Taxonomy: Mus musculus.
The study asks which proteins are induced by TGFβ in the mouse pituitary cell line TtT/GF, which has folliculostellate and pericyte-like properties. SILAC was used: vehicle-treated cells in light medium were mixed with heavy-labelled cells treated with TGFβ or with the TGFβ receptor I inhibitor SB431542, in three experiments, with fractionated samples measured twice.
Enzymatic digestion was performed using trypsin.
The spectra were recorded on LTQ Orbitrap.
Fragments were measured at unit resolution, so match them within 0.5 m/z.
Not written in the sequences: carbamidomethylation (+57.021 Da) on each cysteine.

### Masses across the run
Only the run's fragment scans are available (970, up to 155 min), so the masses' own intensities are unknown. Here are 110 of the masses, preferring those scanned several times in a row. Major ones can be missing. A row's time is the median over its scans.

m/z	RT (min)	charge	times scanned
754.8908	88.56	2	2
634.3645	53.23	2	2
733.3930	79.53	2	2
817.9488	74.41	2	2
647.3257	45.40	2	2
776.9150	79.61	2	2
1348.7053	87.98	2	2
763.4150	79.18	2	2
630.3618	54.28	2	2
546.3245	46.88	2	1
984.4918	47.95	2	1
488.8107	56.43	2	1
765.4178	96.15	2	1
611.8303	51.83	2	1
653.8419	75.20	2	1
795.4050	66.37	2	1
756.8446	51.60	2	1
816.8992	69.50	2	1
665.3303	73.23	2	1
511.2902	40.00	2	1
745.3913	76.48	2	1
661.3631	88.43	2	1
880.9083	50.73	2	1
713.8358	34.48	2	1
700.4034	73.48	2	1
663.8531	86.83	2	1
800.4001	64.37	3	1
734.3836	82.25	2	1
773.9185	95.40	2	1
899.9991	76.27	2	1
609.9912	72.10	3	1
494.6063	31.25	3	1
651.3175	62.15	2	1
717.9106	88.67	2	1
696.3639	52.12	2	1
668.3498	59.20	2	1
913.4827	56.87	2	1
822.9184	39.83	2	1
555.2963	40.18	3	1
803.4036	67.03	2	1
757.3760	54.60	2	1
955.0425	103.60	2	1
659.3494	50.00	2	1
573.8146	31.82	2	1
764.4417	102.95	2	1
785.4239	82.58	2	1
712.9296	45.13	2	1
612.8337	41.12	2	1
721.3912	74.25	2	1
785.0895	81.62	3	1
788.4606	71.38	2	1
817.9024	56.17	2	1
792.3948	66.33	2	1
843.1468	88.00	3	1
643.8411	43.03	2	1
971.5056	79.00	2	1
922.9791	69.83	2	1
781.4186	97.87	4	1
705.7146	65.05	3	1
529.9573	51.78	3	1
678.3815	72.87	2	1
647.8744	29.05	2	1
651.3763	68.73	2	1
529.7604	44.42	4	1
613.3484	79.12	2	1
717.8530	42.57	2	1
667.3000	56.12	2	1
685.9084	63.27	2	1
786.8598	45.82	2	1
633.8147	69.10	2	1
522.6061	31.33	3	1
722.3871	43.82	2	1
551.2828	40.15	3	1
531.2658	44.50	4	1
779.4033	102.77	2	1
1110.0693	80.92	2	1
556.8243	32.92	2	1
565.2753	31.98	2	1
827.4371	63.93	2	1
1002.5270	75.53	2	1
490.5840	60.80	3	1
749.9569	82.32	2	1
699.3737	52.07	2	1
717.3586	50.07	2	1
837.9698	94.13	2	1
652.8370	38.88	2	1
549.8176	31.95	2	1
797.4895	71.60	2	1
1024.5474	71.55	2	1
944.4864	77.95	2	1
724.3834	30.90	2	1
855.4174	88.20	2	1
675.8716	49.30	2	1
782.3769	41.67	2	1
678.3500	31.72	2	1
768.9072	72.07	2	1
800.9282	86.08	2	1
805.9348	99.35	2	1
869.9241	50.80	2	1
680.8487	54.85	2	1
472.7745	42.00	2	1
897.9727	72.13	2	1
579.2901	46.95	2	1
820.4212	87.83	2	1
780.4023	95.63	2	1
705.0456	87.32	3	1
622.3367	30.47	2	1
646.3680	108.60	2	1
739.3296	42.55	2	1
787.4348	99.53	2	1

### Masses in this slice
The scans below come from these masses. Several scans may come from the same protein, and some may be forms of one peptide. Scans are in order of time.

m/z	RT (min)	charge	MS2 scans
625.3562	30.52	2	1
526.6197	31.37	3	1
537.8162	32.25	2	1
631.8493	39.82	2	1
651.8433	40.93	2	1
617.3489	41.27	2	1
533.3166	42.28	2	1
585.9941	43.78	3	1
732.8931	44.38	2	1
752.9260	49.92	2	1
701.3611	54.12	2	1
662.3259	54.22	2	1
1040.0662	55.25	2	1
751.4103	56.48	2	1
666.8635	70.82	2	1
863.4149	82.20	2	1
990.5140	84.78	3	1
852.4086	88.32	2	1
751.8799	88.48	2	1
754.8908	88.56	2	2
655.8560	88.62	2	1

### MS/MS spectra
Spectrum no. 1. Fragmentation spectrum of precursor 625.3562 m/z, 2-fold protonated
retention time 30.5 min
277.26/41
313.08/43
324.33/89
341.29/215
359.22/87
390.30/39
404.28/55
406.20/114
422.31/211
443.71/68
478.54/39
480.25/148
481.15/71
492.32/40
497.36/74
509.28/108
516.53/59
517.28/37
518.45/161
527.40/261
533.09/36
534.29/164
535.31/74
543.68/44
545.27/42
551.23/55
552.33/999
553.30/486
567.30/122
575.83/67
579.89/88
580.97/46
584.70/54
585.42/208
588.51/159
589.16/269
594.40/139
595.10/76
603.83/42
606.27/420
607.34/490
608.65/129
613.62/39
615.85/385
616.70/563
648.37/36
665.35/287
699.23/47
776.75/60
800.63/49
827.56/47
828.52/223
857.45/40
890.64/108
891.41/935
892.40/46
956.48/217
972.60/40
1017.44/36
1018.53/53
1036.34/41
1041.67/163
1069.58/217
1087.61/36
Annotation:
277.26 y2-17
324.33 y5-18^2+
341.29 b3-18
359.22 b3
404.28 y3-18
422.31 y3
518.45 y8-18^2+
527.40 y8^2+
534.29 y4-17
535.31 y4-17 iso1
551.23 y4
567.30 b5-18
575.83 y9^2+
585.42 b5
616.70 precursor-18^2+
648.37 y5-17
665.35 y5
828.52 b7
891.41 y7
892.40 y7 iso1
956.48 b8
1069.58 b9
Proposed peptide: VPR(+6)PENEQLR(+6)
ID confidence: secure
Source protein: Protein LSM14 homolog A (Lsm14a, Q8K2F8)

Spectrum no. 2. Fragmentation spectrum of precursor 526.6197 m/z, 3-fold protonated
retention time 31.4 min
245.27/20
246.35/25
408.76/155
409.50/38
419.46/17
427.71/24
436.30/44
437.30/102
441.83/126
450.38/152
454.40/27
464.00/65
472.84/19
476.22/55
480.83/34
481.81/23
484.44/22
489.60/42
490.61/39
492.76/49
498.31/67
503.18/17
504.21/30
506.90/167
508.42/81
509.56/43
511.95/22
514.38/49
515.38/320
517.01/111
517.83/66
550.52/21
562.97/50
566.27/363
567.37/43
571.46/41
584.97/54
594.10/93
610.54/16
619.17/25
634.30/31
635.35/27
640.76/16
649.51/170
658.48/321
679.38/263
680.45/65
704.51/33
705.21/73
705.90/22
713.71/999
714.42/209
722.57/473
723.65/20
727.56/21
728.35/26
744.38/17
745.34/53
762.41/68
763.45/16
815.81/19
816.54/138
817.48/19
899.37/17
Annotation:
408.76 y6^2+
437.30 y3
450.38 b7^2+
504.21 b4-17
506.90 b8^2+
566.27 y4
567.37 y4 iso1
571.46 b9^2+
594.10 y9^2+
634.30 b5
649.51 y10-18^2+
658.48 y10^2+
679.38 y5
680.45 y5 iso1
722.57 y11^2+
745.34 b6-17
762.41 b6
763.45 b6 iso1
816.54 y6
817.48 y6 iso1
Proposed peptide: K(+6)QEELQHLEQQR(+6)
ID confidence: secure
Source protein: Plectin (Plec, Q9QXS1)

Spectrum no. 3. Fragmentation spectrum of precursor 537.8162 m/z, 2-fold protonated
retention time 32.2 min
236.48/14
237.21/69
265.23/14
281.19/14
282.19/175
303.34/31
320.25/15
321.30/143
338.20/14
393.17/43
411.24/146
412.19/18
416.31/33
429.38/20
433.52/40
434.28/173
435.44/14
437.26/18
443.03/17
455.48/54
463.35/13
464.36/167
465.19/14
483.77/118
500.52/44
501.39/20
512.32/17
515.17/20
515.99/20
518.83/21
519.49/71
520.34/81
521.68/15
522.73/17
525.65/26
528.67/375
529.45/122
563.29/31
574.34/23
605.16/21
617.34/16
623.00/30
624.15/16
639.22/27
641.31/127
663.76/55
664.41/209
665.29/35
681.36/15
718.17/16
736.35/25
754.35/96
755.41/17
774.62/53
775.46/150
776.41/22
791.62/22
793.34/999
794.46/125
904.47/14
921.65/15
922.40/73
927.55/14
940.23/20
Annotation:
282.19 b2
321.30 y3
393.17 b3-18
411.24 b3
412.19 b3 iso1
416.31 y4-18
434.28 y4
435.44 y4 iso1
464.36 y8^2+
528.67 precursor-18^2+
563.29 y5
641.31 b5
664.41 y6
665.29 y6 iso1
736.35 b6-18
754.35 b6
755.41 b6 iso1
775.46 y7-18
793.34 y7
794.46 y7 iso1
922.40 b8
Proposed peptide: FK(+6)ETELPAK(+6)
ID confidence: secure
Source protein: Plectin (Plec, Q9QXS1)

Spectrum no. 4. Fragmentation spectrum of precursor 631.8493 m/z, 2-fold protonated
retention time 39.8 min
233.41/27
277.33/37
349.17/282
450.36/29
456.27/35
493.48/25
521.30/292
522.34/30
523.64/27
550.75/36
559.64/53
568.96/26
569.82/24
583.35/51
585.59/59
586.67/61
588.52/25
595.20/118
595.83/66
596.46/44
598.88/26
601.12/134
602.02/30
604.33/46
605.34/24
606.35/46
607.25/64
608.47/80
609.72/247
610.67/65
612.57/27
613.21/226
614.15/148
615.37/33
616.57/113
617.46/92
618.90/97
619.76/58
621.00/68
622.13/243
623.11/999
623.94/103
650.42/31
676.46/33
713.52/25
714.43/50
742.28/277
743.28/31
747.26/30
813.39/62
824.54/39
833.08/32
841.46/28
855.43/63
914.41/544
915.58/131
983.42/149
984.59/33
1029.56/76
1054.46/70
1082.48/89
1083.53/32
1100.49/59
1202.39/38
Annotation:
349.17 b3
521.30 y4
522.34 y4 iso1
550.75 y9^2+
595.20 b5-18
613.21 b5
623.11 precursor-18^2+
650.42 y5
742.28 b6
743.28 b6 iso1
813.39 y6
855.43 b7
914.41 y7
915.58 y7 iso1
983.42 b8
984.59 b8 iso1
1029.56 y8
1054.46 a9
1082.48 b9
1100.49 y9
Proposed peptide: R(+6)ADTYELQVR(+6)
ID confidence: secure
Source protein: Dolichyl-diphosphooligosaccharide--protein glycosyltransferase subunit MAGT1 (Magt1, Q9CQY5)

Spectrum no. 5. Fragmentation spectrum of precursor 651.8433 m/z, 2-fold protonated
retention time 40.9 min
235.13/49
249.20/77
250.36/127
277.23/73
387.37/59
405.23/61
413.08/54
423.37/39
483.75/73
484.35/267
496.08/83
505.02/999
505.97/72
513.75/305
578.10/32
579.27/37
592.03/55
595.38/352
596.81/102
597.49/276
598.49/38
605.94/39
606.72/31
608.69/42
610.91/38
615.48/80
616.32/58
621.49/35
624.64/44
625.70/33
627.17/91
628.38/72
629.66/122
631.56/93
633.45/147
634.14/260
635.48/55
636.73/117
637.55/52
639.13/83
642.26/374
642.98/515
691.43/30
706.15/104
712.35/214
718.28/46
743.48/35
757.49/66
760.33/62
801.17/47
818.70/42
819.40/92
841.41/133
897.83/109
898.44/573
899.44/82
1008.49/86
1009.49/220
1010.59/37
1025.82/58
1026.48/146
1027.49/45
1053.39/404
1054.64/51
Annotation:
249.20 a2
250.36 y2
277.23 b2
405.23 b3
484.35 y4
505.02 y9-18^2+
513.75 y9^2+
595.38 y10^2+
597.49 y5
598.49 y5 iso1
642.98 precursor-18^2+
706.15 b6
712.35 y6
819.40 b7
841.41 y7
898.44 y8
1008.49 y9-18
1009.49 y9-17
1010.59 y9-17 iso1
1026.48 y9
1027.49 y9 iso1
1053.39 b9
Proposed peptide: IYQGEDLPHPK(+6)
ID confidence: secure
Source protein: Atlastin-3 (Atl3, Q91YH5)

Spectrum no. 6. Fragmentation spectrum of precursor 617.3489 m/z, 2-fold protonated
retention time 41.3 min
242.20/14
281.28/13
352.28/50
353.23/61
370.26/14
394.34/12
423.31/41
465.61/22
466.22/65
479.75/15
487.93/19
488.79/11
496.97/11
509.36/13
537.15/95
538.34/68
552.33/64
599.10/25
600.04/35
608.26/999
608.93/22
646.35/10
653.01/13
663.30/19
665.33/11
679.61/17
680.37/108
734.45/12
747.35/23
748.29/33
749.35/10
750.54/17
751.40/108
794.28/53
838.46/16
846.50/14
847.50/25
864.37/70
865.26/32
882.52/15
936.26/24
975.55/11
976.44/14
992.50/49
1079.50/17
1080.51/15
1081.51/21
Annotation:
353.23 b3-17
423.31 y4
466.22 b4-17
537.15 b5-17
552.33 y5
608.26 precursor-18^2+
680.37 y6
751.40 y7
794.28 b7-17
847.50 y8-17
992.50 y9
1081.51 b10
Proposed peptide: QLQLAQEAAQK(+6)
ID confidence: secure
Source protein: Plectin (Plec, Q9QXS1)

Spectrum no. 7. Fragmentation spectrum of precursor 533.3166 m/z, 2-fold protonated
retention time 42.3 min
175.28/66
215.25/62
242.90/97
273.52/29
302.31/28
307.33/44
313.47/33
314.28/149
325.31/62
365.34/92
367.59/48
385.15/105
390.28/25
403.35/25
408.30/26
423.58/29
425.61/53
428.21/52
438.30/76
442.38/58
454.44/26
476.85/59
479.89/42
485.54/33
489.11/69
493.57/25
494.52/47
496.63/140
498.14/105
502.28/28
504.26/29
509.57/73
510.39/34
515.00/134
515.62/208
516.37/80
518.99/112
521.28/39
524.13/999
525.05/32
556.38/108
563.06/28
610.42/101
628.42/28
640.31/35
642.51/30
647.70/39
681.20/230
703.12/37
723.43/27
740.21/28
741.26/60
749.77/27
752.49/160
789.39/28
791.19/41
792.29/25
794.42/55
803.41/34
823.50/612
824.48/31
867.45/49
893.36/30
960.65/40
Annotation:
215.25 a2
242.90 b2
314.28 b3
325.31 y3
385.15 b4
524.13 precursor-18^2+
610.42 y6
628.42 b7
681.20 y7
723.43 b8-18
752.49 y8
794.42 b9-18
823.50 y9
824.48 y9 iso1
Proposed peptide: LEAAATALATK(+6)
ID confidence: secure
Source protein: Large ribosomal subunit protein uL4 (Rpl4, Q9D8E6)

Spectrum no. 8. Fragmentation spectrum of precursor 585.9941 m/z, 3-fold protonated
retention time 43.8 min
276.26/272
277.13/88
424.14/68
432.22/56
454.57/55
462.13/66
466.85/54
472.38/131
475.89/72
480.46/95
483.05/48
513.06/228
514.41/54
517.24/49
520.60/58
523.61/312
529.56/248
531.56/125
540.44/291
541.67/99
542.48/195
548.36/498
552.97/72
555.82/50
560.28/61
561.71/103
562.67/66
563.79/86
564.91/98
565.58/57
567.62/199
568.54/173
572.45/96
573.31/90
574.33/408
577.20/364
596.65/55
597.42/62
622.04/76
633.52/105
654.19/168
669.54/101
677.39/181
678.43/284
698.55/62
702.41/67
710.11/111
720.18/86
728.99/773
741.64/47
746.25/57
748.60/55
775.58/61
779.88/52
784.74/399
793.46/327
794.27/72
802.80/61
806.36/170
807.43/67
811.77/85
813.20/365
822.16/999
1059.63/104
Annotation:
432.22 y4-18
472.38 y8^2+
475.89 b8^2+
540.44 b9^2+
548.36 y14^3+
596.65 y10^2+
654.19 b11^2+
677.39 y6
678.43 y11^2+
710.11 b12^2+
728.99 y12^2+
793.46 y13^2+
806.36 y7
807.43 y7 iso1
813.20 b7
822.16 y14^2+
Proposed peptide: LGETYK(+6)DHENIIIAK(+6)
ID confidence: secure
Source protein: Protein disulfide-isomerase (P4hb, P09103)

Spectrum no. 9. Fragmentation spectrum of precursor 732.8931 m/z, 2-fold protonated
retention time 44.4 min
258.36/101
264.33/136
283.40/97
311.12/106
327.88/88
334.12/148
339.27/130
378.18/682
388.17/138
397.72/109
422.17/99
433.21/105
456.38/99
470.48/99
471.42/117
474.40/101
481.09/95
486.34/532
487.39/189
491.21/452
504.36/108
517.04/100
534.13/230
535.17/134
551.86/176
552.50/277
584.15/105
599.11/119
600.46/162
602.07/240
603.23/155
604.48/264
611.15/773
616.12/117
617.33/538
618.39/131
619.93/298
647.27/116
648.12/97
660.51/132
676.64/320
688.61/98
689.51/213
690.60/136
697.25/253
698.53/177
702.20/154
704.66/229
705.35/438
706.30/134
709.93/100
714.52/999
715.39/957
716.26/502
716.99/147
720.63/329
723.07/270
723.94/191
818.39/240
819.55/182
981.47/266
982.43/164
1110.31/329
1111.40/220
Annotation:
491.21 y8^2+
619.93 y10^2+
647.27 b5
676.64 y11^2+
705.35 y6
706.30 y6 iso1
818.39 y7
981.47 y8
982.43 y8 iso1
Proposed peptide: ILQEYITQEGHK(+6)
ID confidence: secure
Source protein: AP-1 complex subunit mu-1 (Ap1m1, P35585)

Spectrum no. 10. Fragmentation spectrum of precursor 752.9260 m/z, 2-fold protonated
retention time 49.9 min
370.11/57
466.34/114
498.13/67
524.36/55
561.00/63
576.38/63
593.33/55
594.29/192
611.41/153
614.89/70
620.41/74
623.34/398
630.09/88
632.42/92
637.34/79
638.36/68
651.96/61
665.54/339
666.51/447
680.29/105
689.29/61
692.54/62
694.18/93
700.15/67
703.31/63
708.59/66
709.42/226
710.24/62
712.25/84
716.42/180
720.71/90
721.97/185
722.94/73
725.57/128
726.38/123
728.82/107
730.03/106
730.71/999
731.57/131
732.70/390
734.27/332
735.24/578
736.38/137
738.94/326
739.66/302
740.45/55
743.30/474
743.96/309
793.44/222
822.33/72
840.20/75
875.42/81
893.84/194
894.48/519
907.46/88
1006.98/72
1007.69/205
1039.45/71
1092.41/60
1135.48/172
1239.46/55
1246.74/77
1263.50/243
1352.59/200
Annotation:
370.11 b3
466.34 y4
498.13 b4
576.38 y5-18
593.33 b5-18
594.29 y5 or b5-17
611.41 b5
632.42 y11^2+
665.54 y6
712.25 b6
743.96 precursor-18^2+
793.44 y7
822.33 b7-18
894.48 y8
1007.69 y9
1039.45 b9
1135.48 y10
1239.46 b11
1246.74 y11-17
1263.50 y11
1352.59 b12
Proposed peptide: LQQQLTQAQEALK(+6)
ID confidence: secure
Source protein: Transducin beta-like protein 2 (Tbl2, Q9R099)

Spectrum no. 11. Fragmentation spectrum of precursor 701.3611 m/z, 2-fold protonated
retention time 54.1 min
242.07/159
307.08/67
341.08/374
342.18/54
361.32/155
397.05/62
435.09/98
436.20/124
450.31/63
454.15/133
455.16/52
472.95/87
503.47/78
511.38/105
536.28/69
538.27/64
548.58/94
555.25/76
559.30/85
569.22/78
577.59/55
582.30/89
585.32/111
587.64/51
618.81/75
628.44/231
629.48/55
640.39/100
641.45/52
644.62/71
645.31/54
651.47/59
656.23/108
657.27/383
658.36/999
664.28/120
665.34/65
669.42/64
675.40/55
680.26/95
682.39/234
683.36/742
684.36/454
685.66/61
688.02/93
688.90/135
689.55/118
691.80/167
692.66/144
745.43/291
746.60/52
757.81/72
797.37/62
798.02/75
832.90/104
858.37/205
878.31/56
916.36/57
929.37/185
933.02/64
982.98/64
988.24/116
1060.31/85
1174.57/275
Annotation:
472.95 b4
511.38 y5
582.30 y6
640.39 b6-17
641.45 b6-17 iso1
657.27 b6
745.43 y7
746.60 y7 iso1
858.37 y8
929.37 y9
1060.31 y10
1174.57 y11
Proposed peptide: VQNMALYADVSGK(+6)
ID confidence: secure
Source protein: Translocon-associated protein subunit delta (Ssr4, Q62186)

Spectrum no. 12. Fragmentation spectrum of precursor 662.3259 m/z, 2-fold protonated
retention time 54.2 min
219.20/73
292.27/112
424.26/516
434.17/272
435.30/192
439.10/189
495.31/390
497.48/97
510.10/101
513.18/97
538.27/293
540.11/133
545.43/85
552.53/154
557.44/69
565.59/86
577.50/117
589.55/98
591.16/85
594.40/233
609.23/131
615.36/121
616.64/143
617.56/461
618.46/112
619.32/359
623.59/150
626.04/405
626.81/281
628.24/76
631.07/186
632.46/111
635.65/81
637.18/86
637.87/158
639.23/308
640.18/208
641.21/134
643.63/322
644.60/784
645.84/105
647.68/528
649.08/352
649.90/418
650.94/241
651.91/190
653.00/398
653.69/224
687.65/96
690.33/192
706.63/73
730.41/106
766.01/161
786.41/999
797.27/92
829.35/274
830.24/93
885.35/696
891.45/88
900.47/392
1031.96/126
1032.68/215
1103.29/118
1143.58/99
Annotation:
292.27 b3 or y2-18
424.26 y3
439.10 b4
495.31 y4
538.27 b5
552.53 y9^2+
653.00 precursor-18^2+
786.41 y6
829.35 b7
830.24 b7 iso1
885.35 y7
900.47 b8
1032.68 y8
1143.58 b10
Proposed peptide: GYAFVQYANER(+6)
ID confidence: secure
Source protein: RNA-binding protein Raly (Raly, Q64012)

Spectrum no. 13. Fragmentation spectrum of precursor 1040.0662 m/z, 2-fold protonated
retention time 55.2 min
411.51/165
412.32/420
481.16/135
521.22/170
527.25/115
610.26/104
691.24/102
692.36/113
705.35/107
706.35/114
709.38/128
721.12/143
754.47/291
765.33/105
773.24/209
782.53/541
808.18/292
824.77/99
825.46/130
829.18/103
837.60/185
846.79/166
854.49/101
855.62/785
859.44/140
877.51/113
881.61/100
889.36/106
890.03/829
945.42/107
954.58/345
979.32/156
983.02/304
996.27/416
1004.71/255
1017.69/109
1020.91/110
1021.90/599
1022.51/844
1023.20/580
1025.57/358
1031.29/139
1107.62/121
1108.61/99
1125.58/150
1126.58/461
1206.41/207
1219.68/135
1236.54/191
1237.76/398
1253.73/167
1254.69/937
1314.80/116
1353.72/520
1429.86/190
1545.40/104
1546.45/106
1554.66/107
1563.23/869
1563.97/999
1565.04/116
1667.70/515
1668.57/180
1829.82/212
Annotation:
412.32 y3
527.25 y4
709.38 b7-17
754.47 y6
782.53 y14^2+
825.46 b8
837.60 y15-18^2+ or y7-18
855.62 y7
890.03 y16^2+
954.58 y8
983.02 y18^2+
1025.57 y9
1031.29 precursor-18^2+
1107.62 b11-18
1125.58 b11
1126.58 y10
1254.69 y11
1353.72 y12
1563.97 y14
1565.04 y14 iso1
1667.70 b16
1668.57 b16 iso1
1829.82 b17
Proposed peptide: NGESQPLVQTAVTNIDR(+6)PK(+6)
ID confidence: secure
Source protein: Fibronectin (Fn1, P11276)

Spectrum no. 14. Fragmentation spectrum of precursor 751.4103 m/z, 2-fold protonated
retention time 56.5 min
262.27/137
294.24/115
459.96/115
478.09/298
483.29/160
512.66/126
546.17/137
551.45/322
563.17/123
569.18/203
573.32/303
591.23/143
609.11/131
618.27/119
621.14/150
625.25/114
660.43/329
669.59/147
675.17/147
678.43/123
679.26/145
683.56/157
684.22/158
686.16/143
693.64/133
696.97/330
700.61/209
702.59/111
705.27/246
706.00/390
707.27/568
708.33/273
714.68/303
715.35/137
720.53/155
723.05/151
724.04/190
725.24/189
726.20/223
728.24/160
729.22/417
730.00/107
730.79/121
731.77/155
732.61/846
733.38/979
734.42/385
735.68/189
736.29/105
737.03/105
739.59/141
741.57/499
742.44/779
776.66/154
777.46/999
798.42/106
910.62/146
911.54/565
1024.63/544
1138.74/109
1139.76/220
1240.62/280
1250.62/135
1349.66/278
Annotation:
478.09 b4
551.45 y4
563.17 a5
591.23 b5
621.14 y10^2+
707.27 b6-18
742.44 precursor-18^2+
777.46 y6
911.54 y7
1024.63 y8
1139.76 y9
1240.62 y10
1250.62 b10
1349.66 b11
Proposed peptide: TCTDIK(+6)PEWLVK(+6)
ID confidence: secure
Source protein: ATP-dependent RNA helicase DHX15 (Dhx15, O35286)

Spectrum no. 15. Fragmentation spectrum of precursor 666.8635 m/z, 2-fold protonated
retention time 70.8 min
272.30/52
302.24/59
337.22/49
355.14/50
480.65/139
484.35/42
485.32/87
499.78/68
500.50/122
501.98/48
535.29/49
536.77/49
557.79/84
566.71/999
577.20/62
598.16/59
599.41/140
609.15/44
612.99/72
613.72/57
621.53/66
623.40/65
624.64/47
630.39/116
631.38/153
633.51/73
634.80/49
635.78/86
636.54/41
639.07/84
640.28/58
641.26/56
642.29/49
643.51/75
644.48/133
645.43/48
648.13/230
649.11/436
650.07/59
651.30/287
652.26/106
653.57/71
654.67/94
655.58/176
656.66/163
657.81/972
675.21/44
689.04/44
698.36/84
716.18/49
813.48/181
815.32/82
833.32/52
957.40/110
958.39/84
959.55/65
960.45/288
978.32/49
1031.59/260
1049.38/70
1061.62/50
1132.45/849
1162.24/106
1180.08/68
Annotation:
302.24 b3
337.22 y3
355.14 b4-18
480.65 y8^2+
500.50 y4
566.71 y10^2+
599.41 y5
657.81 precursor-18^2+
698.36 y6
716.18 b7-18
813.48 y7
815.32 b8-18
833.32 b8
960.45 y8
978.32 b9-18
1031.59 y9
1049.38 b10-18
1132.45 y10
Proposed peptide: TVTAM(ox)DVVYALK(+6)
ID confidence: secure
Source protein: Histone H4 (H4c1, P62806)

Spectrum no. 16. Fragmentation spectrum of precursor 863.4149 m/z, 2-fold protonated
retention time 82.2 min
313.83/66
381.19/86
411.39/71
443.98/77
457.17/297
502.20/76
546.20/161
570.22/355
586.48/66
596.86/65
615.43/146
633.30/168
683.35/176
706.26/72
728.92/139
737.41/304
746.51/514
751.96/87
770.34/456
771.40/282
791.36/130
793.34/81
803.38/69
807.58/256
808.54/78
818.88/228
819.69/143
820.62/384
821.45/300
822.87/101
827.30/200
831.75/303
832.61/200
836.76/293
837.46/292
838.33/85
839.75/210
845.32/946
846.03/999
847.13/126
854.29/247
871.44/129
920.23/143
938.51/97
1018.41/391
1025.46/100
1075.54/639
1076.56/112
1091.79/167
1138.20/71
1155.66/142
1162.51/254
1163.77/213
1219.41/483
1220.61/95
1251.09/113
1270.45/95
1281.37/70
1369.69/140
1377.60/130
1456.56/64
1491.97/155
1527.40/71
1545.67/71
Annotation:
457.17 y3
546.20 b7-18
570.22 y4
683.35 y5
737.41 y15-18^2+
746.51 y15^2+
770.34 y6
771.40 y6 iso1
827.30 a10
871.44 y7
1018.41 y8
1025.46 b12-18
1075.54 y9
1076.56 y9 iso1
1162.51 y10
1219.41 y11
1377.60 y13
1545.67 b16
Proposed peptide: SFGGGTGSGFTSLLM(ox)ER(+6)
ID confidence: secure
Source protein: Tubulin alpha-1A chain (Tuba1a, P68369) (or a close relative)

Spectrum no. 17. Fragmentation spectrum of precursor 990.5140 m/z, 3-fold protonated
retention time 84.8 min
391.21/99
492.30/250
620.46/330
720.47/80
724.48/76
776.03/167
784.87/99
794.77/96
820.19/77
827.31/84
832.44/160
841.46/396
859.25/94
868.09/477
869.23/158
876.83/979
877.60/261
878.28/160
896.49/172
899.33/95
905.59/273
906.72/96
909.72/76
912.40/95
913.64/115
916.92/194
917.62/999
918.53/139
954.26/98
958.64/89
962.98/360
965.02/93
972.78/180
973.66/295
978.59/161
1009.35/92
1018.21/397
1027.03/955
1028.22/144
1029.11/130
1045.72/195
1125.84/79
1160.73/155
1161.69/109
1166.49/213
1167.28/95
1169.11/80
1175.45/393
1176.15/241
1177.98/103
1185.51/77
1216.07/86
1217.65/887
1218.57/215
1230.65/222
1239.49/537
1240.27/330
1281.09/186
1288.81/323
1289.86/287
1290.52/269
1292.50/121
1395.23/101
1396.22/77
Annotation:
391.21 b4 or y3
492.30 y4
620.46 y5
724.48 b7
776.03 b15-18^2+
784.87 b15^2+
832.44 b16-18^2+
841.46 b16^2+
868.09 b17-18^2+
876.83 b17^2+
896.49 b18-18^2+
905.59 b18^2+
917.62 y8
918.53 y8 iso1
954.26 b19-18^2+
962.98 b19^2+
1018.21 b20-18^2+
1027.03 b20^2+
1045.72 y9
1160.73 y10
1161.69 y10 iso1
1175.45 b23^2+
1217.65 y11
1218.57 y11 iso1
1230.65 b24-18^2+
1239.49 b24^2+
1288.81 y12
1289.86 y12 iso1
1290.52 y24^2+ or b25^2+
1395.23 b27^2+
Proposed peptide: FGGEHVPNSPFQVTALAGDQPTVQTPLR(+6)
ID confidence: secure
Source protein: Filamin-A (Flna, Q8BTM8)

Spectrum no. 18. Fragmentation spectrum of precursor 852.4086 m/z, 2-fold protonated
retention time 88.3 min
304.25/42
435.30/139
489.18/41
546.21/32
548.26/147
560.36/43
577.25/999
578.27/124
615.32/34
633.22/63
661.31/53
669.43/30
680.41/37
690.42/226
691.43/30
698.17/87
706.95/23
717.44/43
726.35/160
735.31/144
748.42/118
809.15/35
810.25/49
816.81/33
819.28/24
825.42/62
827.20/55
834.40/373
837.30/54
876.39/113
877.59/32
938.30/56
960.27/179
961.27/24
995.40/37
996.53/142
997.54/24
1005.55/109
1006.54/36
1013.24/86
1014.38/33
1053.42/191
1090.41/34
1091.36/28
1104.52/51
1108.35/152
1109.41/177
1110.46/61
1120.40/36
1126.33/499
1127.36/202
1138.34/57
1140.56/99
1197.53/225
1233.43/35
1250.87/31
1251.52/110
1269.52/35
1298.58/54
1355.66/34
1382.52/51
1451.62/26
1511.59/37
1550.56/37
Against scan 16, the neutral mass is about 22.01 Da lighter. Shifted by that mass: that scan's y3 to 435.30, y4 to 548.26, y5 to 661.31, y6 to 748.42, y8 to 996.53.
Annotation:
304.25 y2
435.30 y3
489.18 b6-18
546.21 b7-18
548.26 y4
633.22 b8-18
661.31 y5
690.42 b9-18
691.43 b9-18 iso1
706.95 y14^2+
726.35 y15-18^2+
735.31 y15^2+
748.42 y6
837.30 b10-18
938.30 b11-18
996.53 y8
997.54 y8 iso1
1053.42 y9
1140.56 y10
1197.53 y11
1251.52 b14-18
1269.52 b14
1298.58 y12
1355.66 y13
1451.62 y15-18
1511.59 b16-18
Proposed peptide: SFGGGTGSGFTSLLMER
ID confidence: secure
Source protein: Tubulin alpha-1A chain (Tuba1a, P68369) (or a close relative)

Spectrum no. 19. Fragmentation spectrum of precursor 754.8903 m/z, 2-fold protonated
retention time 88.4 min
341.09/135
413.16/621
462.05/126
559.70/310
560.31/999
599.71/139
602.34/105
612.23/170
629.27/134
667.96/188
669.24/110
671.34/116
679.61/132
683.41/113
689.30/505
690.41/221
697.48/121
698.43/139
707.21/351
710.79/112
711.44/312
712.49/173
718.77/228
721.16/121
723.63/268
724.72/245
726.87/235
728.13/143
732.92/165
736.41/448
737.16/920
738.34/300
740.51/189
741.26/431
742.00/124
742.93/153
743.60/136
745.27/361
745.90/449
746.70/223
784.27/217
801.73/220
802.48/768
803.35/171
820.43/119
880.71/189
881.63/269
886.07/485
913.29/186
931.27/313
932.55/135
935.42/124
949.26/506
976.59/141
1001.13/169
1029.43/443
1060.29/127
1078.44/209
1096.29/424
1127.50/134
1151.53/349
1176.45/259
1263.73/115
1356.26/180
Annotation:
413.16 y3
462.05 b5-18
560.31 y4
667.96 y11^2+
671.34 y5-18
689.30 y5
690.41 y5 iso1
707.21 b7
711.44 y12^2+
745.90 precursor-18^2+
784.27 y6-18
802.48 y6
803.35 y6 iso1
820.43 b8
931.27 b9-18
949.26 b9
1029.43 y8
1078.44 b10-18
1096.29 b10
1176.45 y9 or b11-17
1263.73 y10
Proposed peptide: SSASFNIIEFPYK(+6)
ID confidence: secure
Source protein: Integrin alpha-V (Itgav, P43406)

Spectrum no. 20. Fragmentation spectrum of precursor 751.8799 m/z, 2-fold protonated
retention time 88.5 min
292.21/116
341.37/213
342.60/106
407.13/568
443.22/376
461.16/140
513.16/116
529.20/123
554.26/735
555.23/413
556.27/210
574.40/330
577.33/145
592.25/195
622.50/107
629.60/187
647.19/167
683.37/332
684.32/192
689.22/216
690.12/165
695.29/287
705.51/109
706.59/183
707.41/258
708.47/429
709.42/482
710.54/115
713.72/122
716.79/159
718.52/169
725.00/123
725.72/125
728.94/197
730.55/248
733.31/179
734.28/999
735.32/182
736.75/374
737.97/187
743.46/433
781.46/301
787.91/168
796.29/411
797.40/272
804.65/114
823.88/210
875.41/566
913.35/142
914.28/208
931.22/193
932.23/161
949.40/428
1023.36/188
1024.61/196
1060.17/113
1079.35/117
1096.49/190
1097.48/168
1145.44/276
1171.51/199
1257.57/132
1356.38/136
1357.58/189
Relative to scan 19, this peptide measures about 6.02 Da lighter. Shared peaks include that scan's b7, b9 and b10. Shifted by that mass: that scan's y3 to 407.13, y4 to 554.26, y5 to 683.37, y6 to 796.29, y8 to 1023.36.
Annotation:
292.21 y2-18
407.13 y3
554.26 y4
629.60 y10^2+
683.37 y5
684.32 y5 iso1
689.22 b7-18
707.41 b7
708.47 y12^2+
796.29 y6
797.40 y6 iso1
949.40 b9
1023.36 y8
1096.49 b10
1097.48 b10 iso1
1257.57 y10
Proposed peptide: SSASFNIIEFPYK
ID confidence: secure
Source protein: Integrin alpha-V (Itgav, P43406)

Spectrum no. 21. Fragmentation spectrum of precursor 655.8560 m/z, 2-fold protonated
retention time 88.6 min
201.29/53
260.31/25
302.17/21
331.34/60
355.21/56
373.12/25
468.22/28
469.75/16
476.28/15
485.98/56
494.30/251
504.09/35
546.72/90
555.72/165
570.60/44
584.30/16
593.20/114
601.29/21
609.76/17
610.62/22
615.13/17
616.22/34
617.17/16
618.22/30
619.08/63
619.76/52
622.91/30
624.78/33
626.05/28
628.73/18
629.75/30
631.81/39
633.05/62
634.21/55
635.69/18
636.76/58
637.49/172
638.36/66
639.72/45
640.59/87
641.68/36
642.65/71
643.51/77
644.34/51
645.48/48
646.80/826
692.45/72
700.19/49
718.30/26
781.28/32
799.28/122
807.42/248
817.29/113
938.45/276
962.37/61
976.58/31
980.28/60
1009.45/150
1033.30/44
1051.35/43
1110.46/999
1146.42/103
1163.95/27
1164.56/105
Relative to scan 15, the neutral mass is about 22.02 Da lighter. Shared peaks include that scan's b3. Moved by the same mass, divided by the ion's charge: that scan's y8 to 938.45, y9 to 1009.45, y10 to 1110.46, y10^2+ to 555.72.
Annotation:
260.31 y2
302.17 b3
331.34 y3
355.21 b4-18
373.12 b4
494.30 y4
504.09 b5
546.72 y10-18^2+
555.72 y10^2+
593.20 y5
601.29 b6-18
619.08 b6
646.80 precursor-18^2+
692.45 y6
700.19 b7-18
718.30 b7
799.28 b8-18
807.42 y7
817.29 b8
938.45 y8
962.37 b9-18
980.28 b9
1009.45 y9
1033.30 b10-18
1051.35 b10
1110.46 y10
1146.42 b11-18
1164.56 b11
Proposed peptide: TVTAMDVVYALK
ID confidence: secure
Source protein: Histone H4 (H4c1, P62806)

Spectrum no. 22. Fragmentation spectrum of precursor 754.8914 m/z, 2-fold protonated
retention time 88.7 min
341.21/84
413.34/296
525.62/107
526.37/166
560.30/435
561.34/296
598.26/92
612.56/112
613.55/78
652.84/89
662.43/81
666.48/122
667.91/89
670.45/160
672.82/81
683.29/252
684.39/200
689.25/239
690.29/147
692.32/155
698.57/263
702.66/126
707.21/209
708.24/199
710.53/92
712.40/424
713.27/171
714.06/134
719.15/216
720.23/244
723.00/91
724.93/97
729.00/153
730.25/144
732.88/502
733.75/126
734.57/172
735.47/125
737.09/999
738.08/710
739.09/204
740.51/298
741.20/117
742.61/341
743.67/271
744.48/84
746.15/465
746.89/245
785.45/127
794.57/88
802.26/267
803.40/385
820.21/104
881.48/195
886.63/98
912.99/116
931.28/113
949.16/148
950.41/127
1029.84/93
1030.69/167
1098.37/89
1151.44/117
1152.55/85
Same precursor as scan 19 and at about the same time. The peaks in common include scan 19's b7, b8, y3, y4, y5 and y11^2+.
Annotation:
413.34 y3
560.30 y4
667.91 y11^2+
689.25 y5
707.21 b7
746.15 precursor-18^2+
802.26 y6 or b8-18
803.40 b8-17
820.21 b8
931.28 b9-18
Proposed peptide: SSASFNIIEFPYK(+6)
ID confidence: secure
Source protein: Integrin alpha-V (Itgav, P43406)

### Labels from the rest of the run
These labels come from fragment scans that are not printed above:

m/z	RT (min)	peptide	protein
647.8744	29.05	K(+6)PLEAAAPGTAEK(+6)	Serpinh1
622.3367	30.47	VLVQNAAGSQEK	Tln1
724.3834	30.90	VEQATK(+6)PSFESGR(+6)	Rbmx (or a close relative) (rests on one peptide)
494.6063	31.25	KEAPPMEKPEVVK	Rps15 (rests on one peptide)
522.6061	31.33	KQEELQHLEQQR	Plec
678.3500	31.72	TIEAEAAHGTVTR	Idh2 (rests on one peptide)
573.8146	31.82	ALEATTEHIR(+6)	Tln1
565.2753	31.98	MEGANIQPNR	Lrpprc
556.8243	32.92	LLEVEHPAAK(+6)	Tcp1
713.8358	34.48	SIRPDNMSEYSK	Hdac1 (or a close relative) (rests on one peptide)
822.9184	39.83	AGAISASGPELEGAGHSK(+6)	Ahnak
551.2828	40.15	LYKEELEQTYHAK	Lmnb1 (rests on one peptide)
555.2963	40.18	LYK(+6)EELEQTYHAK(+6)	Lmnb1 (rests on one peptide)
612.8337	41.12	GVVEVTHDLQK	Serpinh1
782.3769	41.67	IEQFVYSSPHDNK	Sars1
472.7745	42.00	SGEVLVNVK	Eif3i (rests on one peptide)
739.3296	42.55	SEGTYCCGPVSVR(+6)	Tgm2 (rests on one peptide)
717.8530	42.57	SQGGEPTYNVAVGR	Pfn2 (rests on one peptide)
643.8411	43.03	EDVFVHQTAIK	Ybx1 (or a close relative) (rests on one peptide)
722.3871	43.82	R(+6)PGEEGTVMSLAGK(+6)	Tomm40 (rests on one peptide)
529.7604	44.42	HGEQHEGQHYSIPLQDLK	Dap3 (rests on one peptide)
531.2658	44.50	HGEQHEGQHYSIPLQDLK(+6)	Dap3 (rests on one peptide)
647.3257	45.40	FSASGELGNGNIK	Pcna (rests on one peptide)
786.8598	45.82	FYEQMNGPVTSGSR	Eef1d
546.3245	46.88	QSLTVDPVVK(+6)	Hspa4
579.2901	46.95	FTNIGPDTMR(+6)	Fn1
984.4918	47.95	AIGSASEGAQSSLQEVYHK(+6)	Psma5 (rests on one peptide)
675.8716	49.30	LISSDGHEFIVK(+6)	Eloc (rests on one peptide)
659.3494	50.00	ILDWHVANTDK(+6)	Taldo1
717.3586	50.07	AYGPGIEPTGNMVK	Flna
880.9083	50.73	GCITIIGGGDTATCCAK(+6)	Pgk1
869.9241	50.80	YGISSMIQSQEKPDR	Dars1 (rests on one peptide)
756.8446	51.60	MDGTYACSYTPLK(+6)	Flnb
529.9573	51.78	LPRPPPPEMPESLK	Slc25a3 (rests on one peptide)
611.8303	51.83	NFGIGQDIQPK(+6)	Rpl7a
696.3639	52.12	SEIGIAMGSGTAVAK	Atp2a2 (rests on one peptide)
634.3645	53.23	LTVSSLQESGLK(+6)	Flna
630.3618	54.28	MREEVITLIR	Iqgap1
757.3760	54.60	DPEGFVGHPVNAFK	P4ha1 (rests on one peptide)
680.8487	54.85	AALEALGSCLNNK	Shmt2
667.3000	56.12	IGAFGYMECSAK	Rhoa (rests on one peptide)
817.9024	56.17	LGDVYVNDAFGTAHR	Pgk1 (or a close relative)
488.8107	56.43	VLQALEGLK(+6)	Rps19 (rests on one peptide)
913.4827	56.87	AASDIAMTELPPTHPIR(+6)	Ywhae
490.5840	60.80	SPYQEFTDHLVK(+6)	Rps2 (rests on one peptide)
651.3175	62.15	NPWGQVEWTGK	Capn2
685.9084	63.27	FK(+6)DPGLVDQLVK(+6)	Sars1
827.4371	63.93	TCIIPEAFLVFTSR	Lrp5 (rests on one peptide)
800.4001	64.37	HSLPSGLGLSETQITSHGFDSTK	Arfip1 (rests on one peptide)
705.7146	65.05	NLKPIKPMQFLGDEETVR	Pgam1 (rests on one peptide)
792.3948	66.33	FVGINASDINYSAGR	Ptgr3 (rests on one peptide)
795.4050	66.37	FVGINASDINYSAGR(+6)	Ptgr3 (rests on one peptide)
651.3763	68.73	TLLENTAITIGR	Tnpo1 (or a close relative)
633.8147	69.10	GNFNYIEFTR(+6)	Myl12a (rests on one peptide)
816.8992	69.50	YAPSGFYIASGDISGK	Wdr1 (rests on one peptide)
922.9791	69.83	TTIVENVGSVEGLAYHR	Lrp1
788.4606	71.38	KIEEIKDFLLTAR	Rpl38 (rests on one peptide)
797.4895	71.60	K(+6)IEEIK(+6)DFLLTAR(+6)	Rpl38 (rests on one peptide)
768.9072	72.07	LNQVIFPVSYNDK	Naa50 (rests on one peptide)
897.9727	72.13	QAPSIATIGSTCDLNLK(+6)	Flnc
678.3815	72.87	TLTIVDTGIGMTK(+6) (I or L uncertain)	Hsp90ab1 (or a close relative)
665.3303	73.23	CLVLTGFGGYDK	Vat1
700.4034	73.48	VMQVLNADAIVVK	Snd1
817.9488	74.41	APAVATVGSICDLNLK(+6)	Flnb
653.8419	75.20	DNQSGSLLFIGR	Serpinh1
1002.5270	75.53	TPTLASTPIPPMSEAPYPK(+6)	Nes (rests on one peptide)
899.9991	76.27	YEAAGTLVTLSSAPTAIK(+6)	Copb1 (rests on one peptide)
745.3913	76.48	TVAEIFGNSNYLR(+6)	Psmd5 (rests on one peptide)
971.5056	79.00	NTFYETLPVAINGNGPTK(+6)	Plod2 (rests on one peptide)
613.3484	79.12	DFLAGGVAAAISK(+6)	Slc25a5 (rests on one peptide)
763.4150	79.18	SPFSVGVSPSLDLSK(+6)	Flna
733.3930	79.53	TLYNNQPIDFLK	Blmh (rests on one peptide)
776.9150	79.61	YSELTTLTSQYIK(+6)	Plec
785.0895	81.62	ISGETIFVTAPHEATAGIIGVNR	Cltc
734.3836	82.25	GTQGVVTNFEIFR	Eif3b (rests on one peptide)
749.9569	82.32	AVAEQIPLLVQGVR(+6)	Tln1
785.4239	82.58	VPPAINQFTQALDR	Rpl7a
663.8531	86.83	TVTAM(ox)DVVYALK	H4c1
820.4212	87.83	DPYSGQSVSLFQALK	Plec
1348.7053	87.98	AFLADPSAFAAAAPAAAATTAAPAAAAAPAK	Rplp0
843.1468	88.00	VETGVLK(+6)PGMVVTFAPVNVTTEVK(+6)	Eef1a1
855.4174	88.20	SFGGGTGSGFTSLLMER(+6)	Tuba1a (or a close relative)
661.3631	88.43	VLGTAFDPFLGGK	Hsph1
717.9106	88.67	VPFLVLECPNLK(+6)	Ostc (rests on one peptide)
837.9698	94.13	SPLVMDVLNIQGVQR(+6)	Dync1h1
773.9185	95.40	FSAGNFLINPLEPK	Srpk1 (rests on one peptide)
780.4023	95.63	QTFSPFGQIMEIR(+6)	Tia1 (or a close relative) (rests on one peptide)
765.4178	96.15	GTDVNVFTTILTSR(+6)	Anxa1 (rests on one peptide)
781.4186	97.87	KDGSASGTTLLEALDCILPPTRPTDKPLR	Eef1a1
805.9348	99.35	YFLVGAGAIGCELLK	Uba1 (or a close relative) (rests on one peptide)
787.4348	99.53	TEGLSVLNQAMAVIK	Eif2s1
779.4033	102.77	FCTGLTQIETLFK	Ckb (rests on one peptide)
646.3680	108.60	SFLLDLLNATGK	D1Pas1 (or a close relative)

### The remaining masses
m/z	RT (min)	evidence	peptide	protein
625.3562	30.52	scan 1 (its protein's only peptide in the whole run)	VPR(+6)PENEQLR(+6)	Lsm14a (rests on one peptide)
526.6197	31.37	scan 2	K(+6)QEELQHLEQQR(+6)	Plec
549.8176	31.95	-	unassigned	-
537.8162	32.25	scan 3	FK(+6)ETELPAK(+6)	Plec
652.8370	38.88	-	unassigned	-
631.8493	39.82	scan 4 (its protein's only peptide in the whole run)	R(+6)ADTYELQVR(+6)	Magt1 (rests on one peptide)
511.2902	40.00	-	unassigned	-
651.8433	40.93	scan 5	IYQGEDLPHPK(+6)	Atl3
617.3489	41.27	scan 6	QLQLAQEAAQK(+6)	Plec
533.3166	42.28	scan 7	LEAAATALATK(+6)	Rpl4
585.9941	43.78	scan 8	LGETYK(+6)DHENIIIAK(+6)	P4hb
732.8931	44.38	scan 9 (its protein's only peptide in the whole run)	ILQEYITQEGHK(+6)	Ap1m1 (rests on one peptide)
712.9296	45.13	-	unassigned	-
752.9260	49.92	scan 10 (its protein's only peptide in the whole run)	LQQQLTQAQEALK(+6)	Tbl2 (rests on one peptide)
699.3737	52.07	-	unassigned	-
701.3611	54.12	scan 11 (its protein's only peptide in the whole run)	VQNMALYADVSGK(+6)	Ssr4 (rests on one peptide)
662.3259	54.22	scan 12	GYAFVQYANER(+6)	Raly
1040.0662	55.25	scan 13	NGESQPLVQTAVTNIDR(+6)PK(+6)	Fn1
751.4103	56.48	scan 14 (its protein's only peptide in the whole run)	TCTDIK(+6)PEWLVK(+6)	Dhx15 (rests on one peptide)
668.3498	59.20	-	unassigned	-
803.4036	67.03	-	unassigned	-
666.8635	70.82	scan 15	TVTAM(ox)DVVYALK(+6)	H4c1
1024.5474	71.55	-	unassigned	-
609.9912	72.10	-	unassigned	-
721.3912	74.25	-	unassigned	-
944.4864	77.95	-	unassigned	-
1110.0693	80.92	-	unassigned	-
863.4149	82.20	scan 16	SFGGGTGSGFTSLLM(ox)ER(+6)	Tuba1a (or a close relative)
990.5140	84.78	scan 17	FGGEHVPNSPFQVTALAGDQPTVQTPLR(+6)	Flna
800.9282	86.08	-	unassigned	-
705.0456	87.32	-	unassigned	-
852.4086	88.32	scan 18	SFGGGTGSGFTSLLMER	Tuba1a (or a close relative)
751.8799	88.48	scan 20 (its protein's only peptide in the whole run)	SSASFNIIEFPYK	Itgav (rests on one peptide)
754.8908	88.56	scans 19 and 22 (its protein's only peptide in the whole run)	SSASFNIIEFPYK(+6)	Itgav (rests on one peptide)
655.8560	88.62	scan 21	TVTAMDVVYALK	H4c1
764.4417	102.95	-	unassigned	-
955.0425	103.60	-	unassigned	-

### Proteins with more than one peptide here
- Scans 2, 3 and 6: 3 peptides of Plectin (Plec, Q9QXS1). These scans cover residues 472-480, 2180-2190 and 2714-2725 of its 4691 residues.